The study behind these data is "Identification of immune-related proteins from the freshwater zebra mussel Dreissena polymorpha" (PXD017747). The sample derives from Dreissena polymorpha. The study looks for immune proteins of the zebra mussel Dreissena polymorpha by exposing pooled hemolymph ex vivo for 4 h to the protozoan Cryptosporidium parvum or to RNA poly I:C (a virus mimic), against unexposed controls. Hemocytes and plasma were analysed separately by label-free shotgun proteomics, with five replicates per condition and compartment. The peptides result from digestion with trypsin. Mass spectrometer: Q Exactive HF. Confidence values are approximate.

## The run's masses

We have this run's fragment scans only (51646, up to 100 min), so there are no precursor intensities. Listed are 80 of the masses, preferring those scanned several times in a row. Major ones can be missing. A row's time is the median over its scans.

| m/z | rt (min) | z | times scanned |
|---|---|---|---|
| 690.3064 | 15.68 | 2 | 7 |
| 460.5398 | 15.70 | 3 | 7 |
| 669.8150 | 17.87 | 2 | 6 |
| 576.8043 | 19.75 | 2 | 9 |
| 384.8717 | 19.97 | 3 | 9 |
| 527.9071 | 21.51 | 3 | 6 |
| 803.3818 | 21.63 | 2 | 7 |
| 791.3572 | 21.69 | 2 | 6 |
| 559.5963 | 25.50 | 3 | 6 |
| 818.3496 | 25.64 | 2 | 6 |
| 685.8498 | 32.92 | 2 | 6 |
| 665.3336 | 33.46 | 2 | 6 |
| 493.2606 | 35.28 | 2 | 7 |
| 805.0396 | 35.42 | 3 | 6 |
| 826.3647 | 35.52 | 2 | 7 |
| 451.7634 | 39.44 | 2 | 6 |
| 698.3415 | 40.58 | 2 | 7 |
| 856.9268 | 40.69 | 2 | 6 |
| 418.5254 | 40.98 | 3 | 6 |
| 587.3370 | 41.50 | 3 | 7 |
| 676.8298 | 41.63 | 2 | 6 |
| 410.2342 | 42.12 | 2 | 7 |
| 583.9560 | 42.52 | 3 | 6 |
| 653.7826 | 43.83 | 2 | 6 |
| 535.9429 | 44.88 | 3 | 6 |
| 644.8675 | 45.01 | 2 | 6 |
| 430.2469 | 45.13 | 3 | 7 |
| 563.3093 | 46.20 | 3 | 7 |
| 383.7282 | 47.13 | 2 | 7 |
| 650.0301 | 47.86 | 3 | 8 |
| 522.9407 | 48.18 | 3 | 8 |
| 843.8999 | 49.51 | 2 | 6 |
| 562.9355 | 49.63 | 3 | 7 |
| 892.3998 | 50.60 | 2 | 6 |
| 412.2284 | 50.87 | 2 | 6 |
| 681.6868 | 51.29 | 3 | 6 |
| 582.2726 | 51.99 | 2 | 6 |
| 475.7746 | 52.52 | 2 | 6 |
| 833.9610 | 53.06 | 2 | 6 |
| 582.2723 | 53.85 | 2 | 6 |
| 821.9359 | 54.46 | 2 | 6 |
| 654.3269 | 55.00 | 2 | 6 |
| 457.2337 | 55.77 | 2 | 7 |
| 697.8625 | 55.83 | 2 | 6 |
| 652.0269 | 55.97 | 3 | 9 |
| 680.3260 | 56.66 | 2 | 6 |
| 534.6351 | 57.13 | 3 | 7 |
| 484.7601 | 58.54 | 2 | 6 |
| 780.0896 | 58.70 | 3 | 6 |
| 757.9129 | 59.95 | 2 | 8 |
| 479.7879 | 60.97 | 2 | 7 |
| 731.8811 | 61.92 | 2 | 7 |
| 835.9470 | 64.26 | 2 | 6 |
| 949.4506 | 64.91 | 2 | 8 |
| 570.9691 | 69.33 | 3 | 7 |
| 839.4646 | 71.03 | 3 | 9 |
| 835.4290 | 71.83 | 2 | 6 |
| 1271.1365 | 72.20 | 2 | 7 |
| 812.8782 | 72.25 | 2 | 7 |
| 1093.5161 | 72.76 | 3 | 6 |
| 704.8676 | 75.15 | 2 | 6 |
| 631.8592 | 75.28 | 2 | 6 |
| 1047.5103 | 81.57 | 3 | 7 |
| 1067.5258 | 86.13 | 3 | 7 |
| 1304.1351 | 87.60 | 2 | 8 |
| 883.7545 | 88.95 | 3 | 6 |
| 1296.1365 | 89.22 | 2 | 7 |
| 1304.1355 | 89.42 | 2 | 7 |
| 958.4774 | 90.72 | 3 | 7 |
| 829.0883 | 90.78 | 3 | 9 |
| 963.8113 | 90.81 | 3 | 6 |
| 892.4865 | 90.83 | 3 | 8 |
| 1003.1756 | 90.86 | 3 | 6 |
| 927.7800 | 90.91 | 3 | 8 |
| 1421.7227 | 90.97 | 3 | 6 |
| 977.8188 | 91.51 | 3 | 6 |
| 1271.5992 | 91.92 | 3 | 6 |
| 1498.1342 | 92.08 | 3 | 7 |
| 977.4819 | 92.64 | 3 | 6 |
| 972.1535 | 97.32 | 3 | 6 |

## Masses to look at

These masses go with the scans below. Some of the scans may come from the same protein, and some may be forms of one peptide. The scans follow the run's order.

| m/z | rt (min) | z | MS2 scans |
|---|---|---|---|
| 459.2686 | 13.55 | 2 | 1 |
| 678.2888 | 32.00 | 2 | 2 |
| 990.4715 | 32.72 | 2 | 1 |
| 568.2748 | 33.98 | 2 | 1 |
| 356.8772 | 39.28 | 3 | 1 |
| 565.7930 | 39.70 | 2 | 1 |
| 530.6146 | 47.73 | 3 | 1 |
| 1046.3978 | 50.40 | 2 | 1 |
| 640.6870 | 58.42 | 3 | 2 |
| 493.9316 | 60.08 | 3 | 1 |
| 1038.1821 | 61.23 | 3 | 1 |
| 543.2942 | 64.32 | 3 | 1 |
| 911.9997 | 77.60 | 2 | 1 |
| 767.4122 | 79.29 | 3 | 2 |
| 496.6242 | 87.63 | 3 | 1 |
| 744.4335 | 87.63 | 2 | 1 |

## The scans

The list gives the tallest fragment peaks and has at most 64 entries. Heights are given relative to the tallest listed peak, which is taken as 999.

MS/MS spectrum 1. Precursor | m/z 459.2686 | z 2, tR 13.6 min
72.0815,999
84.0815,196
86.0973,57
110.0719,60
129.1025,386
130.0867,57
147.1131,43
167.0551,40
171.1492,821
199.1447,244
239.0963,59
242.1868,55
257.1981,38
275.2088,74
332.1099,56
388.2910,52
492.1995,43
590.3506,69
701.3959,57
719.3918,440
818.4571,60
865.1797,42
Top hit: VVESDLKK
Est. probability: 99%
From: NTR domain-containing protein (DPMN_153652, A0A9D4FQB4)
Fragment assignments:
| m/z | ion |
|---|---|
| 72.08 | V immonium |
| 171.15 | a2 |
| 719.39 | y6 |
| 129.10 | y1-H2O |
| 199.14 | b2 |
| 84.08 | K-NH3 immonium |
| 275.21 | y2 |
| 590.35 | y5 |
| 818.46 | y7 |
| 130.09 | y1-NH3 |
| 86.10 | L/I immonium |
| 332.11 | int ESD |
| 242.19 | int LK |
| 388.29 | y3 |
| 147.11 | y1 |
| 257.20 | y2-H2O |

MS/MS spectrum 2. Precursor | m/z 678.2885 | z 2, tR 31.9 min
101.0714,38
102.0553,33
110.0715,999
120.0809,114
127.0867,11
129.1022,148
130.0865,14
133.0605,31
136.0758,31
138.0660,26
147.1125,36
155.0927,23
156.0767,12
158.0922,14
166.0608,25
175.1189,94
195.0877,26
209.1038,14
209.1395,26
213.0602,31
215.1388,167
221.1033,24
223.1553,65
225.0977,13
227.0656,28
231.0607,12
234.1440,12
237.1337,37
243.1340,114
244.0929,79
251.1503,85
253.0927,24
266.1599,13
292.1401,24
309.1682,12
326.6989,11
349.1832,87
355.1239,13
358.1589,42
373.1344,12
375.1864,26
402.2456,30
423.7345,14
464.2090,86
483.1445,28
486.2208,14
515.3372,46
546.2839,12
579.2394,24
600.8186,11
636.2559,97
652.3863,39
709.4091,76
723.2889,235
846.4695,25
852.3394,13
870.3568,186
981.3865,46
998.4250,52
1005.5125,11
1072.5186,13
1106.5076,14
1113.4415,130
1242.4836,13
Top hit: LEDQFSGDDSSR
Est. probability: 99%
From: NTR domain-containing protein (DPMN_153652, A0A9D4FQB4)
Fragment assignments:
| m/z | ion |
|---|---|
| 723.29 | y7 |
| 870.36 | y8 |
| 215.14 | a2 |
| 1113.44 | y10 |
| 243.13 | b2 |
| 120.08 | F immonium |
| 636.26 | y6 |
| 175.12 | y1 |
| 349.18 | y3 |
| 464.21 | y4 |
| 998.43 | y9 |
| 981.39 | y9-NH3 |
| 358.16 | b3 |
| 101.07 | Q immonium |
| 102.06 | E immonium |
| 579.24 | y5 |
| 486.22 | b4 |
| 158.09 | y1-NH3 |
| 355.12 | int EDQ-H2O |
| 1242.48 | y11 |
| 852.34 | y8-H2O |
| 373.13 | int EDQ |

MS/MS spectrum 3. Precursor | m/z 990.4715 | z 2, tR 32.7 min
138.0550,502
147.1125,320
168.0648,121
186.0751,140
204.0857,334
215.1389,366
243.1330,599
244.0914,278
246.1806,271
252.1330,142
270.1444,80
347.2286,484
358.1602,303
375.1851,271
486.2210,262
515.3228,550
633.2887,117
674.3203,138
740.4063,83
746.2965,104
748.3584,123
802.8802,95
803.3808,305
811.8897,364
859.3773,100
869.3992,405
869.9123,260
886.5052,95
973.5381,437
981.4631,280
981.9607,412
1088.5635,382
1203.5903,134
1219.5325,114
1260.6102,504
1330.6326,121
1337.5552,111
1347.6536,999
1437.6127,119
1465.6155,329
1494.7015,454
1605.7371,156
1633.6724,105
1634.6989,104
Relative to scan 2, this peptide measures about 624.37 Da heavier. The peaks in common include scan 2's b2, b3 and b4. Shifted by that mass: that scan's y3 to 973.54 (y9 here), y4 to 1088.56 (y10 here), y5 to 1203.59 (y11 here), y6 to 1260.61 (y12 here), y7 to 1347.65 (y13 here).
Top hit: LEDQFSGDDSSRQPATVK
Est. probability: 99%
From: NTR domain-containing protein (DPMN_153652, A0A9D4FQB4)
Fragment assignments:
| m/z | ion |
|---|---|
| 1347.65 | y13 |
| 243.13 | b2 |
| 515.32 | y5 |
| 1260.61 | y12 |
| 347.23 | y3 |
| 1494.70 | y14 |
| 973.54 | y9 |
| 981.96 | precursor-NH3++ |
| 869.40 | y16++ |
| 1088.56 | y10 |
| 215.14 | a2 |
| 811.89 | y15++ |
| 1465.62 | b13 |
| 147.11 | y1 |
| 803.38 | y15-NH3++ |
| 358.16 | b3 |
| 981.46 | precursor-H2O++ |
| 244.09 | int DQ |
| 246.18 | y2 |
| 486.22 | b4 |
| 1605.74 | y15-NH3 |
| 252.13 | int PAT-H2O |
| 674.32 | y13++ |
| 1203.59 | y11 |
| 1330.63 | y13-NH3 |
| 1437.61 | a13 |
| 633.29 | b5 |
| 1337.56 | b12 |
| 859.38 | b16-NH3++ |
| 802.88 | y15-H2O++ |
| 886.51 | y8 |
| 270.14 | int PAT |

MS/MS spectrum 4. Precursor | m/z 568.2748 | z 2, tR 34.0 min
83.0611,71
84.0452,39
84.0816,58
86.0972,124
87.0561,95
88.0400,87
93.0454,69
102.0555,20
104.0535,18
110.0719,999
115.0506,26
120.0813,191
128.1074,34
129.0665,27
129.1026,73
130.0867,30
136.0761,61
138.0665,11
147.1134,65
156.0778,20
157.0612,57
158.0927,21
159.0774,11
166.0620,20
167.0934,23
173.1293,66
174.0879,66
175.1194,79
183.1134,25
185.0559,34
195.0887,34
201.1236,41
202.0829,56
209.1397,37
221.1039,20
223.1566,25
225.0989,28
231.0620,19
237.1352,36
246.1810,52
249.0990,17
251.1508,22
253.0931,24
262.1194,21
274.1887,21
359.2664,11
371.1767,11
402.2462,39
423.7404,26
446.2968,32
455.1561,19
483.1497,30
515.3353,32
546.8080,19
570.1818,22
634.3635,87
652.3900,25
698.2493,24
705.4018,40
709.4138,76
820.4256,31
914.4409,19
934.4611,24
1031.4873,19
Top hit: NSNDAGMSIVK
Est. probability: 99%
From: NTR domain-containing protein (DPMN_153652, A0A9D4FQB4)
Fragment assignments:
| m/z | ion |
|---|---|
| 86.10 | L/I immonium |
| 87.06 | a1 |
| 634.36 | y6 |
| 88.04 | D immonium |
| 129.10 | y1-H2O |
| 174.09 | a2 |
| 147.11 | y1 |
| 84.08 | K-NH3 immonium |
| 202.08 | b2 |
| 246.18 | y2 |
| 705.40 | y7 |
| 185.06 | b2-NH3 |
| 446.30 | y4 |
| 820.43 | y8 |
| 130.09 | y1-NH3 |
| 934.46 | y9 |
| 104.05 | M immonium |
| 359.27 | y3 |

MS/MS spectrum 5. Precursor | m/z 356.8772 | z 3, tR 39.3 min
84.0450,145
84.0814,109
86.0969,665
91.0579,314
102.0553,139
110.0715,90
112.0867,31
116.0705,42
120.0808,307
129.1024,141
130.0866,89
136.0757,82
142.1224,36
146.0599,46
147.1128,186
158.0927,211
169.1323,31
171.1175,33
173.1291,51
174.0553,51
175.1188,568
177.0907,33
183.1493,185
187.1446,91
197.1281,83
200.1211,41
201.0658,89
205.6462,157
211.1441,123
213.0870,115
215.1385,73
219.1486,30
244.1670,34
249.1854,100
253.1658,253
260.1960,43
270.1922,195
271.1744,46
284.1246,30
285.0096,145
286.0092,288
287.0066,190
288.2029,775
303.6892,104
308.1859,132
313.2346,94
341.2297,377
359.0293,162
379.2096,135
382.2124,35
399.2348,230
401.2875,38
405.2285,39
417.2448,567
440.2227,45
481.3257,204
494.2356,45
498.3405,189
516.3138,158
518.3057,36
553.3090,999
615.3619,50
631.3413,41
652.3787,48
Top hit: LRAPDVELR
Est. probability: 99%
From: CD109 antigen (DPMN_116580, A0A9D4QU28)
Fragment assignments:
| m/z | ion |
|---|---|
| 553.31 | b5 |
| 288.20 | y2 |
| 86.10 | L/I immonium |
| 175.12 | y1 |
| 417.24 | y3 |
| 341.23 | b3 |
| 253.17 | b2-NH3 |
| 399.23 | y3-H2O |
| 158.09 | y1-NH3 |
| 270.19 | b2 |
| 516.31 | y4 |
| 84.05 | E-H2O immonium |
| 102.06 | E immonium |
| 213.09 | int PD |
| 313.23 | a3 |
| 652.38 | b6 |
| 271.17 | y2-NH3 |
| 440.22 | int RAPD |
| 200.12 | y3-H2O++ |
| 631.34 | y5 |
| 382.21 | b7-H2O++ |
| 171.12 | b3++ |
| 112.09 | R-NH3 immonium |
| 284.12 | int APD |

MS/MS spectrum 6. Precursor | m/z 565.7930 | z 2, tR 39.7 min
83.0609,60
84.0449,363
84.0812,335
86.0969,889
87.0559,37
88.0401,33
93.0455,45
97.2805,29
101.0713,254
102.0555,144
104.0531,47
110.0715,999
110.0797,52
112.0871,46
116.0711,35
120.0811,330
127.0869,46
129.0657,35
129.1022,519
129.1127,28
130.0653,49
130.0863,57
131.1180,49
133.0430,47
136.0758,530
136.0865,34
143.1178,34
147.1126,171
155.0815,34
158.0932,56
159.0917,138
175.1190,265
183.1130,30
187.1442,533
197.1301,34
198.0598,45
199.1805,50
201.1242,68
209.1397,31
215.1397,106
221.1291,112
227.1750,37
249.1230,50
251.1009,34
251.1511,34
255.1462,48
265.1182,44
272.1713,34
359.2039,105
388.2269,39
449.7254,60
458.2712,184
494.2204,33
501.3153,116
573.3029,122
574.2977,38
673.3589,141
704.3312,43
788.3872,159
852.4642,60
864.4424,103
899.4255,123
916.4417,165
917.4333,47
Top hit: TLQDGDLNVR
Est. probability: 99%
From: TATA-binding protein interacting (TIP20) domain-containing protein (DPMN_021261, A0A9D4SBN0)
Fragment assignments:
| m/z | ion |
|---|---|
| 86.10 | L/I immonium |
| 187.14 | a2 |
| 84.04 | Q-NH3 immonium |
| 175.12 | y1 |
| 101.07 | Q immonium |
| 916.44 | y8 |
| 788.39 | y7 |
| 673.36 | y6 |
| 899.43 | y8-NH3 |
| 501.32 | y4 |
| 215.14 | b2 |
| 449.73 | y8-H2O++ |
| 158.09 | y1-NH3 |
| 112.09 | R-NH3 immonium |
| 388.23 | y3 |
| 87.06 | N immonium |
| 197.13 | b2-H2O |
| 88.04 | D immonium |
| 129.11 | R immonium |

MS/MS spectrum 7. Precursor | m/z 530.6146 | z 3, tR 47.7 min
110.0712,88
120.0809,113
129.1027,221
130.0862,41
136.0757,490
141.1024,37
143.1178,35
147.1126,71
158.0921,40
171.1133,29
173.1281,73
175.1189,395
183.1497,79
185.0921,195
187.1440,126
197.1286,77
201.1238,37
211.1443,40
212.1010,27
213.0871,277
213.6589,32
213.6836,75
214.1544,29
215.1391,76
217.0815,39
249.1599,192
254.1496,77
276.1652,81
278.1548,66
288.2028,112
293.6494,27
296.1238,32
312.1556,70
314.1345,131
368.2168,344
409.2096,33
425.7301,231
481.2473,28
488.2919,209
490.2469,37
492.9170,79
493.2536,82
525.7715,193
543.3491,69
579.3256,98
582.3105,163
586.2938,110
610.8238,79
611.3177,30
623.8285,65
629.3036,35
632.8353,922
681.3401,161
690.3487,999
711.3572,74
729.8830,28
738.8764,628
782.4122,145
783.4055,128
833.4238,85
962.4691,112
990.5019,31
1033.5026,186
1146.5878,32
Top hit: IPDTLAEDRYQLR
Est. probability: 99%
From: CD109 antigen (DPMN_116580, A0A9D4QU28)
Fragment assignments:
| m/z | ion |
|---|---|
| 690.35 | y11++ |
| 632.84 | y10++ |
| 738.88 | y12++ |
| 136.08 | Y immonium |
| 175.12 | y1 |
| 368.22 | y5++ |
| 213.09 | int PD |
| 425.73 | y6++ |
| 185.09 | int PD-CO |
| 525.77 | y8++ |
| 1033.50 | y8-NH3 |
| 582.31 | y9++ |
| 681.34 | y11-H2O++ |
| 314.13 | int PDT |
| 187.14 | int TL-CO |
| 288.20 | y2 |
| 962.47 | y7-NH3 |
| 579.33 | y4 |
| 833.42 | y6-NH3 |
| 493.25 | y12+++ 13C |
| 492.92 | y12+++ |
| 183.15 | a2 |
| 197.13 | int TL-H2O |
| 215.14 | int TL |
| 623.83 | y10-H2O++ |
| 158.09 | y1-NH3 |
| 211.14 | b2 |
| 217.08 | int DT |
| 490.25 | y7++ |
| 409.21 | b4-H2O |
| 1146.59 | y9-NH3 |
| 296.12 | int PDT-H2O |
| 481.25 | y7-H2O++ |

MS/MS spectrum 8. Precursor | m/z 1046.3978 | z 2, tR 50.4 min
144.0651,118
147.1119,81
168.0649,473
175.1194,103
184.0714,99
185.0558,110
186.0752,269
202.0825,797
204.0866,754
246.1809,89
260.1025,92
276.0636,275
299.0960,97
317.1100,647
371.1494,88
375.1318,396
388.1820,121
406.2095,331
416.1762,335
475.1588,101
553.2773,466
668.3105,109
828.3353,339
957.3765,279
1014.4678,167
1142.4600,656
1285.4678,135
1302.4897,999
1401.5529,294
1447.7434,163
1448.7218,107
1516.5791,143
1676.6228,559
Top hit: NSDVC[+57.0215]DVC[+57.0215]GQEC[+57.0215]DFC[+57.0215]VK
Est. probability: 99%
From: CD109 antigen (DPMN_116580, A0A9D4QU28)
Fragment assignments:
| m/z | ion |
|---|---|
| 1302.49 | y10 |
| 202.08 | b2 |
| 1142.46 | y9 |
| 317.11 | b3 |
| 1676.62 | y13 |
| 553.28 | y4 |
| 375.13 | int DVC[+57.0215] |
| 828.34 | y6 |
| 416.18 | b4 |
| 406.21 | y3 |
| 1401.55 | y11 |
| 957.38 | y7 |
| 276.06 | int C[+57.0215]D |
| 1516.58 | y12 |
| 1285.47 | y10-NH3 |
| 388.18 | a4 |
| 185.06 | b2-NH3 |
| 668.31 | y5 |
| 475.16 | int C[+57.0215]GQE |
| 184.07 | b2-H2O |
| 299.10 | b3-H2O |
| 246.18 | y2 |
| 147.11 | y1 |

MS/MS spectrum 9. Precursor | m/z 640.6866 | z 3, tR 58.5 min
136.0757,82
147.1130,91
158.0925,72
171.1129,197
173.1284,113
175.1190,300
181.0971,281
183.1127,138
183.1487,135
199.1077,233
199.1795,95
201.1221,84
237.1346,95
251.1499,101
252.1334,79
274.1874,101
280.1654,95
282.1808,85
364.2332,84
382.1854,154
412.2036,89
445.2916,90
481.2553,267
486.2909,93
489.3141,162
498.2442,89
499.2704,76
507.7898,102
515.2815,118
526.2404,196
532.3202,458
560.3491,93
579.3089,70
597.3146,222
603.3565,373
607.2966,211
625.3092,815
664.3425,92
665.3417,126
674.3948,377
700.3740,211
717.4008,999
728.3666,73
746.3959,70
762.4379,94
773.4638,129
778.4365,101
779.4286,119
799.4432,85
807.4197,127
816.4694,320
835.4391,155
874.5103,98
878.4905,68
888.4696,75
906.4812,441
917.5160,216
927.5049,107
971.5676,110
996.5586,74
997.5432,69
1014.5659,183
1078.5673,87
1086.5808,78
Top hit: TLYQTGKLAQVVSELNR
Est. probability: 25%
Also possible: LHIIEVGQPPAGNTPFTK at M+1 [20%]
Fragment assignments, taking the likeliest candidate:
| m/z | ion |
|---|---|
| 717.40 | y6 |
| 816.47 | y7 |
| 175.12 | y1 |
| 700.37 | y6-NH3 |
| 927.50 | y8-NH3 |
| 664.34 | b6 |
| 799.44 | y7-NH3 |
| 136.08 | Y immonium |
| 499.27 | y9-H2O++ |
| 158.09 | y1-NH3 |
| 997.54 | y9-H2O |

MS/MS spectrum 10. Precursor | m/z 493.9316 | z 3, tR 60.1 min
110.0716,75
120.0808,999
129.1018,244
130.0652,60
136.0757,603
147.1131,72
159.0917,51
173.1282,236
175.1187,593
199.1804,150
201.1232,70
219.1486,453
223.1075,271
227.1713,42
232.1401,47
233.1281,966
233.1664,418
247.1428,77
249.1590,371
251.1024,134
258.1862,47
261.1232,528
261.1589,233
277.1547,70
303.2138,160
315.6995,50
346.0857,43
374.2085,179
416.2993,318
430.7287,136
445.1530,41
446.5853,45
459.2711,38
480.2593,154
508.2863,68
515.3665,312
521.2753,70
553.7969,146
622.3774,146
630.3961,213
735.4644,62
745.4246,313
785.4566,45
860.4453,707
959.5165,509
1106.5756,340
Top hit: PYIFVDDDVIKR
Est. probability: 99%
From: CD109 antigen (DPMN_116580, A0A9D4QU28)
Fragment assignments:
| m/z | ion |
|---|---|
| 120.08 | F immonium |
| 233.13 | a2 |
| 860.45 | y7 |
| 136.08 | Y immonium |
| 175.12 | y1 |
| 261.12 | b2 |
| 959.52 | y8 |
| 219.15 | int FV-CO |
| 233.17 | int IF-CO |
| 249.16 | int YI-CO |
| 1106.58 | y9 |
| 416.30 | y3 |
| 745.42 | y6 |
| 515.37 | y4 |
| 261.16 | int IF |
| 630.40 | y5 |
| 374.21 | b3 |
| 303.21 | y2 |
| 480.26 | y8++ |
| 553.80 | y9++ |
| 430.73 | y7++ |
| 247.14 | int FV |
| 277.15 | int YI |
| 521.28 | b4 |
| 315.70 | y5++ |
| 258.19 | y4++ |
| 346.09 | int DDD |
| 445.15 | int VDDD |

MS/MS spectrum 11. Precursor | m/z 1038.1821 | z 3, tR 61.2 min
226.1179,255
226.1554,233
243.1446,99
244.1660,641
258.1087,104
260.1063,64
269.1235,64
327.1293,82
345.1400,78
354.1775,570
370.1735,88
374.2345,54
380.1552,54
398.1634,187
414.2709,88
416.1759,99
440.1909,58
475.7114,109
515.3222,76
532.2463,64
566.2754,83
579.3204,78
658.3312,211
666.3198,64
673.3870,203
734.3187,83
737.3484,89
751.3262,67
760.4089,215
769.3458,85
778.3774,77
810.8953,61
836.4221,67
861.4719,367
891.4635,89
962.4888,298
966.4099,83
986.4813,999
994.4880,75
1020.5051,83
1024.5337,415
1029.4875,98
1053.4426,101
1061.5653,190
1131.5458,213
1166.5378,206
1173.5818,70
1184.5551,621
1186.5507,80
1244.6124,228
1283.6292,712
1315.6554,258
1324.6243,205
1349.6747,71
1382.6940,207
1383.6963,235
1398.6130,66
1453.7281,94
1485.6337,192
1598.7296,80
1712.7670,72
Top hit: AGESAPQQPKPAGPDDLAVVC[+57.0215]YTSGTTGLPK
Est. probability: 99%
From: long-chain-fatty-acid--CoA ligase (DPMN_041282, A0A9D4CYI0)
Fragment assignments:
| m/z | ion |
|---|---|
| 1283.63 | y12 |
| 244.17 | y2 |
| 1184.56 | y11 |
| 354.18 | int PQQ |
| 1024.53 | y10 |
| 861.47 | y9 |
| 226.12 | int PQ |
| 1383.70 | y13 13C |
| 226.16 | y2-H2O |
| 760.41 | y8 |
| 1382.69 | y13 |
| 1166.54 | y11-H2O |
| 673.39 | y7 |
| 398.16 | b5-H2O |
| 258.11 | b3 |
| 416.18 | b5 |
| 1453.73 | y14 |
| 414.27 | y4 |
| 769.35 | b8 |
| 327.13 | b4-H2O |
| 345.14 | b4 |
| 579.32 | int PQQPK |
| 515.32 | y5 |
| 994.49 | b10 |
| 751.33 | b8-H2O |
| 260.11 | int VC[+57.0215] |

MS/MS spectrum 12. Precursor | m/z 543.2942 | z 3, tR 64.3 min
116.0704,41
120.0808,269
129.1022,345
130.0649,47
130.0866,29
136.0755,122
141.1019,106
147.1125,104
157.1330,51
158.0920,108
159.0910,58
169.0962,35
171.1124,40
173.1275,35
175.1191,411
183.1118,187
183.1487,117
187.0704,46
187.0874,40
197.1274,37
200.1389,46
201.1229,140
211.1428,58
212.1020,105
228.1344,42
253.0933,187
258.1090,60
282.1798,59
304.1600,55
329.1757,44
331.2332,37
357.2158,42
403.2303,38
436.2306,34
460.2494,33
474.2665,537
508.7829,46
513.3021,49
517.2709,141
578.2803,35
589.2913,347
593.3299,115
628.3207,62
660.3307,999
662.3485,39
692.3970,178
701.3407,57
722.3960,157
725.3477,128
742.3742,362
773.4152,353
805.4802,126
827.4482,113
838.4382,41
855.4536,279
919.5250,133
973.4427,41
Top hit: KVEGVDNLIADAVER
Est. probability: 99%
From: CD109 antigen (DPMN_116580, A0A9D4QU28)
Fragment assignments:
| m/z | ion |
|---|---|
| 660.33 | y6 |
| 474.27 | y4 |
| 175.12 | y1 |
| 742.37 | b7 |
| 773.42 | y7 |
| 589.29 | y5 |
| 855.45 | b8 |
| 725.35 | b7-NH3 |
| 158.09 | y1-NH3 |
| 628.32 | b6 |
| 258.11 | int ADA |
| 211.14 | b2-NH3 |
| 304.16 | y2 |
| 513.30 | b5 |
| 200.14 | int NL-CO |
| 187.07 | int EG |
| 228.13 | int NL |
| 357.22 | b3 |
| 838.44 | b8-NH3 |
| 171.11 | int AV |
| 403.23 | y3 |

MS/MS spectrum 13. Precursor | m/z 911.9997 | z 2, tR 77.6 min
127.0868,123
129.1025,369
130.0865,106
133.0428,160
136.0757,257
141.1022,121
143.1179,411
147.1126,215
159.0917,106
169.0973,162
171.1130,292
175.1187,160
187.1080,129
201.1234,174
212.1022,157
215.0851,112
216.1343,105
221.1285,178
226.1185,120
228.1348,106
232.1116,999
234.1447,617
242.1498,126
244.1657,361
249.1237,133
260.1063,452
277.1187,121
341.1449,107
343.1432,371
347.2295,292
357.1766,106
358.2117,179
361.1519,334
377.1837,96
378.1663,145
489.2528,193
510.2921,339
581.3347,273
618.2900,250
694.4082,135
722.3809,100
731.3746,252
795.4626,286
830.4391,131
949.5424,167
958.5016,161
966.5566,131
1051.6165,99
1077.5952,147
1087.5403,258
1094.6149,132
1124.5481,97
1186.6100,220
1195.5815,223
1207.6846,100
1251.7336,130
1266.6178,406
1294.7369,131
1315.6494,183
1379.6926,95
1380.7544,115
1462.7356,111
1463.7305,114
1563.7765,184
Top hit: GLANTDSLQKTLAYISK
Est. probability: 99%
From: NTR domain-containing protein (DPMN_153652, A0A9D4FQB4)
Fragment assignments:
| m/z | ion |
|---|---|
| 234.14 | y2 |
| 143.12 | a2 |
| 129.10 | y1-H2O |
| 510.29 | y4 |
| 171.11 | b2 |
| 347.23 | y3 |
| 795.46 | y7 |
| 581.33 | y5 |
| 136.08 | Y immonium |
| 147.11 | y1 |
| 358.21 | int QKT |
| 694.41 | y6 |
| 830.44 | b16-NH3++ |
| 1251.73 | y11 |
| 242.15 | b3 |
| 130.09 | y1-NH3 |
| 216.13 | y2-H2O |
| 1051.62 | y9 |

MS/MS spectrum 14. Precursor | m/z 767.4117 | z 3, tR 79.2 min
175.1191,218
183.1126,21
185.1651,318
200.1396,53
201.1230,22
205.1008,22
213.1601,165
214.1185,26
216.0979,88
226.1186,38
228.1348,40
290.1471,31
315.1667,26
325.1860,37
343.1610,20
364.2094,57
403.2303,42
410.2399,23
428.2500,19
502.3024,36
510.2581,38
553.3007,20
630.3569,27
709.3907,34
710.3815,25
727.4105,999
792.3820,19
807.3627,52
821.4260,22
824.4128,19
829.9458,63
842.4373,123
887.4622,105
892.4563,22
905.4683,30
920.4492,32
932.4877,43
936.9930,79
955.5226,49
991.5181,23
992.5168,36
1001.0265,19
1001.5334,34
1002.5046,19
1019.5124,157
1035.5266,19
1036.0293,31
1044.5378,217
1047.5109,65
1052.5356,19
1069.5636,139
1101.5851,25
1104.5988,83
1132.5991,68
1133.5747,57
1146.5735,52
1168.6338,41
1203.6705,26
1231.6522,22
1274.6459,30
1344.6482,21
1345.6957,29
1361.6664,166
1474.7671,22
Top hit: unassigned

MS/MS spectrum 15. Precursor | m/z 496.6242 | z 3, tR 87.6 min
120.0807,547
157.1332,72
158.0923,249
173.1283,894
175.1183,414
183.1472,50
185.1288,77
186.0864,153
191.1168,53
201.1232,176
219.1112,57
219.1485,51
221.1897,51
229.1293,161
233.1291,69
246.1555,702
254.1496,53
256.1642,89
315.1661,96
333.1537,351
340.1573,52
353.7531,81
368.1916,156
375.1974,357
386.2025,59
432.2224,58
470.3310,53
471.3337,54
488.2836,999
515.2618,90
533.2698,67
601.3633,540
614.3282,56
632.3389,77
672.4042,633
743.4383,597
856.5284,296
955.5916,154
Top hit: SLNAFVLAALLEAR
Est. probability: 99%
From: CD109 antigen (DPMN_116580, A0A9D4QU28)
Fragment assignments:
| m/z | ion |
|---|---|
| 488.28 | y4 |
| 173.13 | a2 |
| 246.16 | y2 |
| 672.40 | y6 |
| 743.44 | y7 |
| 120.08 | F immonium |
| 601.36 | y5 |
| 175.12 | y1 |
| 375.20 | y3 |
| 333.15 | int NAF |
| 856.53 | y8 |
| 158.09 | y1-NH3 |
| 201.12 | b2 |
| 229.13 | y2-NH3 |
| 368.19 | b4-H2O |
| 955.59 | y9 |
| 186.09 | int NA |
| 315.17 | b3 |
| 515.26 | b5-H2O |
| 256.16 | int LAA |
| 632.34 | b6 |
| 185.13 | int LA |
| 157.13 | int LA-CO |
| 533.27 | b5 |
| 386.20 | b4 |
| 432.22 | int NAFV |
| 219.11 | int AF |
| 614.33 | b6-H2O |
| 191.12 | int AF-CO |

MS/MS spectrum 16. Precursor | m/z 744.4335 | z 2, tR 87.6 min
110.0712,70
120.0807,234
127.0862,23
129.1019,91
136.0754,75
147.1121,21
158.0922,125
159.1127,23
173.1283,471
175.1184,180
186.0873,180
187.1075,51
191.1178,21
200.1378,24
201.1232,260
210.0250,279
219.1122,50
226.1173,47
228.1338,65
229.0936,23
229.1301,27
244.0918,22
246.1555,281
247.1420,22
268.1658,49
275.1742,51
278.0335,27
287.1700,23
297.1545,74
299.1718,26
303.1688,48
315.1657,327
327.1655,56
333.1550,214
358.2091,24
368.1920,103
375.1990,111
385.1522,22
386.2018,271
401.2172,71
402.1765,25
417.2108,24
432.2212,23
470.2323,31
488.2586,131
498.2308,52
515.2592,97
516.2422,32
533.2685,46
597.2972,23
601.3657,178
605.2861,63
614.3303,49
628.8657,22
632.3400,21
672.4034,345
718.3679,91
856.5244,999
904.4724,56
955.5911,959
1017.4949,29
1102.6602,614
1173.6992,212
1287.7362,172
The same neutral mass as scan 15, at another charge and at about the same time. The peaks in common include scan 15's b6, y1, y2, y3, y5, y6, y8 and y9.
Top hit: SLNAFVLAALLEAR
Est. probability: 99%
From: CD109 antigen (DPMN_116580, A0A9D4QU28)
Fragment assignments:
| m/z | ion |
|---|---|
| 856.52 | y8 |
| 955.59 | y9 |
| 1102.66 | y10 |
| 173.13 | a2 |
| 672.40 | y6 |
| 315.17 | b3 |
| 246.16 | y2 |
| 386.20 | b4 |
| 201.12 | b2 |
| 120.08 | F immonium |
| 333.16 | int NAF |
| 1173.70 | y11 |
| 175.12 | y1 |
| 186.09 | int NA |
| 601.37 | y5 |
| 1287.74 | y12 |
| 158.09 | y1-NH3 |
| 375.20 | y3 |
| 368.19 | b4-H2O |
| 515.26 | b5-H2O |
| 297.15 | b3-H2O |
| 228.13 | int LN |
| 219.11 | int AF |
| 614.33 | b6-H2O |
| 533.27 | b5 |
| 516.24 | b5-NH3 |
| 229.13 | y2-NH3 |
| 299.17 | int LNA |
| 358.21 | a4 |
| 200.14 | int LN-CO |
| 432.22 | int NAFV |
| 287.17 | a3 |
| 247.14 | int FV |
| 191.12 | int AF-CO |
| 632.34 | b6 |

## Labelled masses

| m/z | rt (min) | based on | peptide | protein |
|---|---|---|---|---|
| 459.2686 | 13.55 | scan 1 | VVESDLKK | NTR domain-containing protein (A0A9D4FQB4) |
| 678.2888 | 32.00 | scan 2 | LEDQFSGDDSSR | NTR domain-containing protein (A0A9D4FQB4) |
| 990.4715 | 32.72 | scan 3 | LEDQFSGDDSSRQPATVK | NTR domain-containing protein (A0A9D4FQB4) |
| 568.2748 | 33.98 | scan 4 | NSNDAGMSIVK | NTR domain-containing protein (A0A9D4FQB4) |
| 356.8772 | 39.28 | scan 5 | LRAPDVELR | CD109 antigen (A0A9D4QU28) |
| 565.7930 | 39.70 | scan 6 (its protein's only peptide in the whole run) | TLQDGDLNVR | TATA-binding protein interacting (TIP20) domain-containing protein (A0A9D4SBN0) (rests on one peptide) |
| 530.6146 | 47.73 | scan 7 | IPDTLAEDRYQLR | CD109 antigen (A0A9D4QU28) |
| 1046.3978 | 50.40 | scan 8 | NSDVC[+57.0215]DVC[+57.0215]GQEC[+57.0215]DFC[+57.0215]VK | CD109 antigen (A0A9D4QU28) |
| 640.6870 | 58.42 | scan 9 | TLYQTGKLAQVVSELNR (only a guess) | - |
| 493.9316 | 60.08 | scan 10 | PYIFVDDDVIKR | CD109 antigen (A0A9D4QU28) |
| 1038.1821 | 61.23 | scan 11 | AGESAPQQPKPAGPDDLAVVC[+57.0215]YTSGTTGLPK | long-chain-fatty-acid--CoA ligase (A0A9D4CYI0) |
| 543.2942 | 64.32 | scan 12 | KVEGVDNLIADAVER | CD109 antigen (A0A9D4QU28) |
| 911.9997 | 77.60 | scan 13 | GLANTDSLQKTLAYISK | NTR domain-containing protein (A0A9D4FQB4) |
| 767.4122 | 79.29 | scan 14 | unassigned | - |
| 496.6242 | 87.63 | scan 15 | SLNAFVLAALLEAR | CD109 antigen (A0A9D4QU28) |
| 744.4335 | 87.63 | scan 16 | SLNAFVLAALLEAR | CD109 antigen (A0A9D4QU28) |

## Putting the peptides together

- Scans 1, 2, 3, 4 and 13: 5 peptides of NTR domain-containing protein (DPMN_153652, A0A9D4FQB4). These scans cover residues 156-172, 504-514, 523-530 and 568-585 of its 790 residues.
- Scans 5, 7, 8, 10, 12, 15 and 16: 6 peptides of CD109 antigen (DPMN_116580, A0A9D4QU28). These scans cover residues 162-174, 406-414, 1129-1140, 1176-1204 and 1528-1544 of its 1557 residues.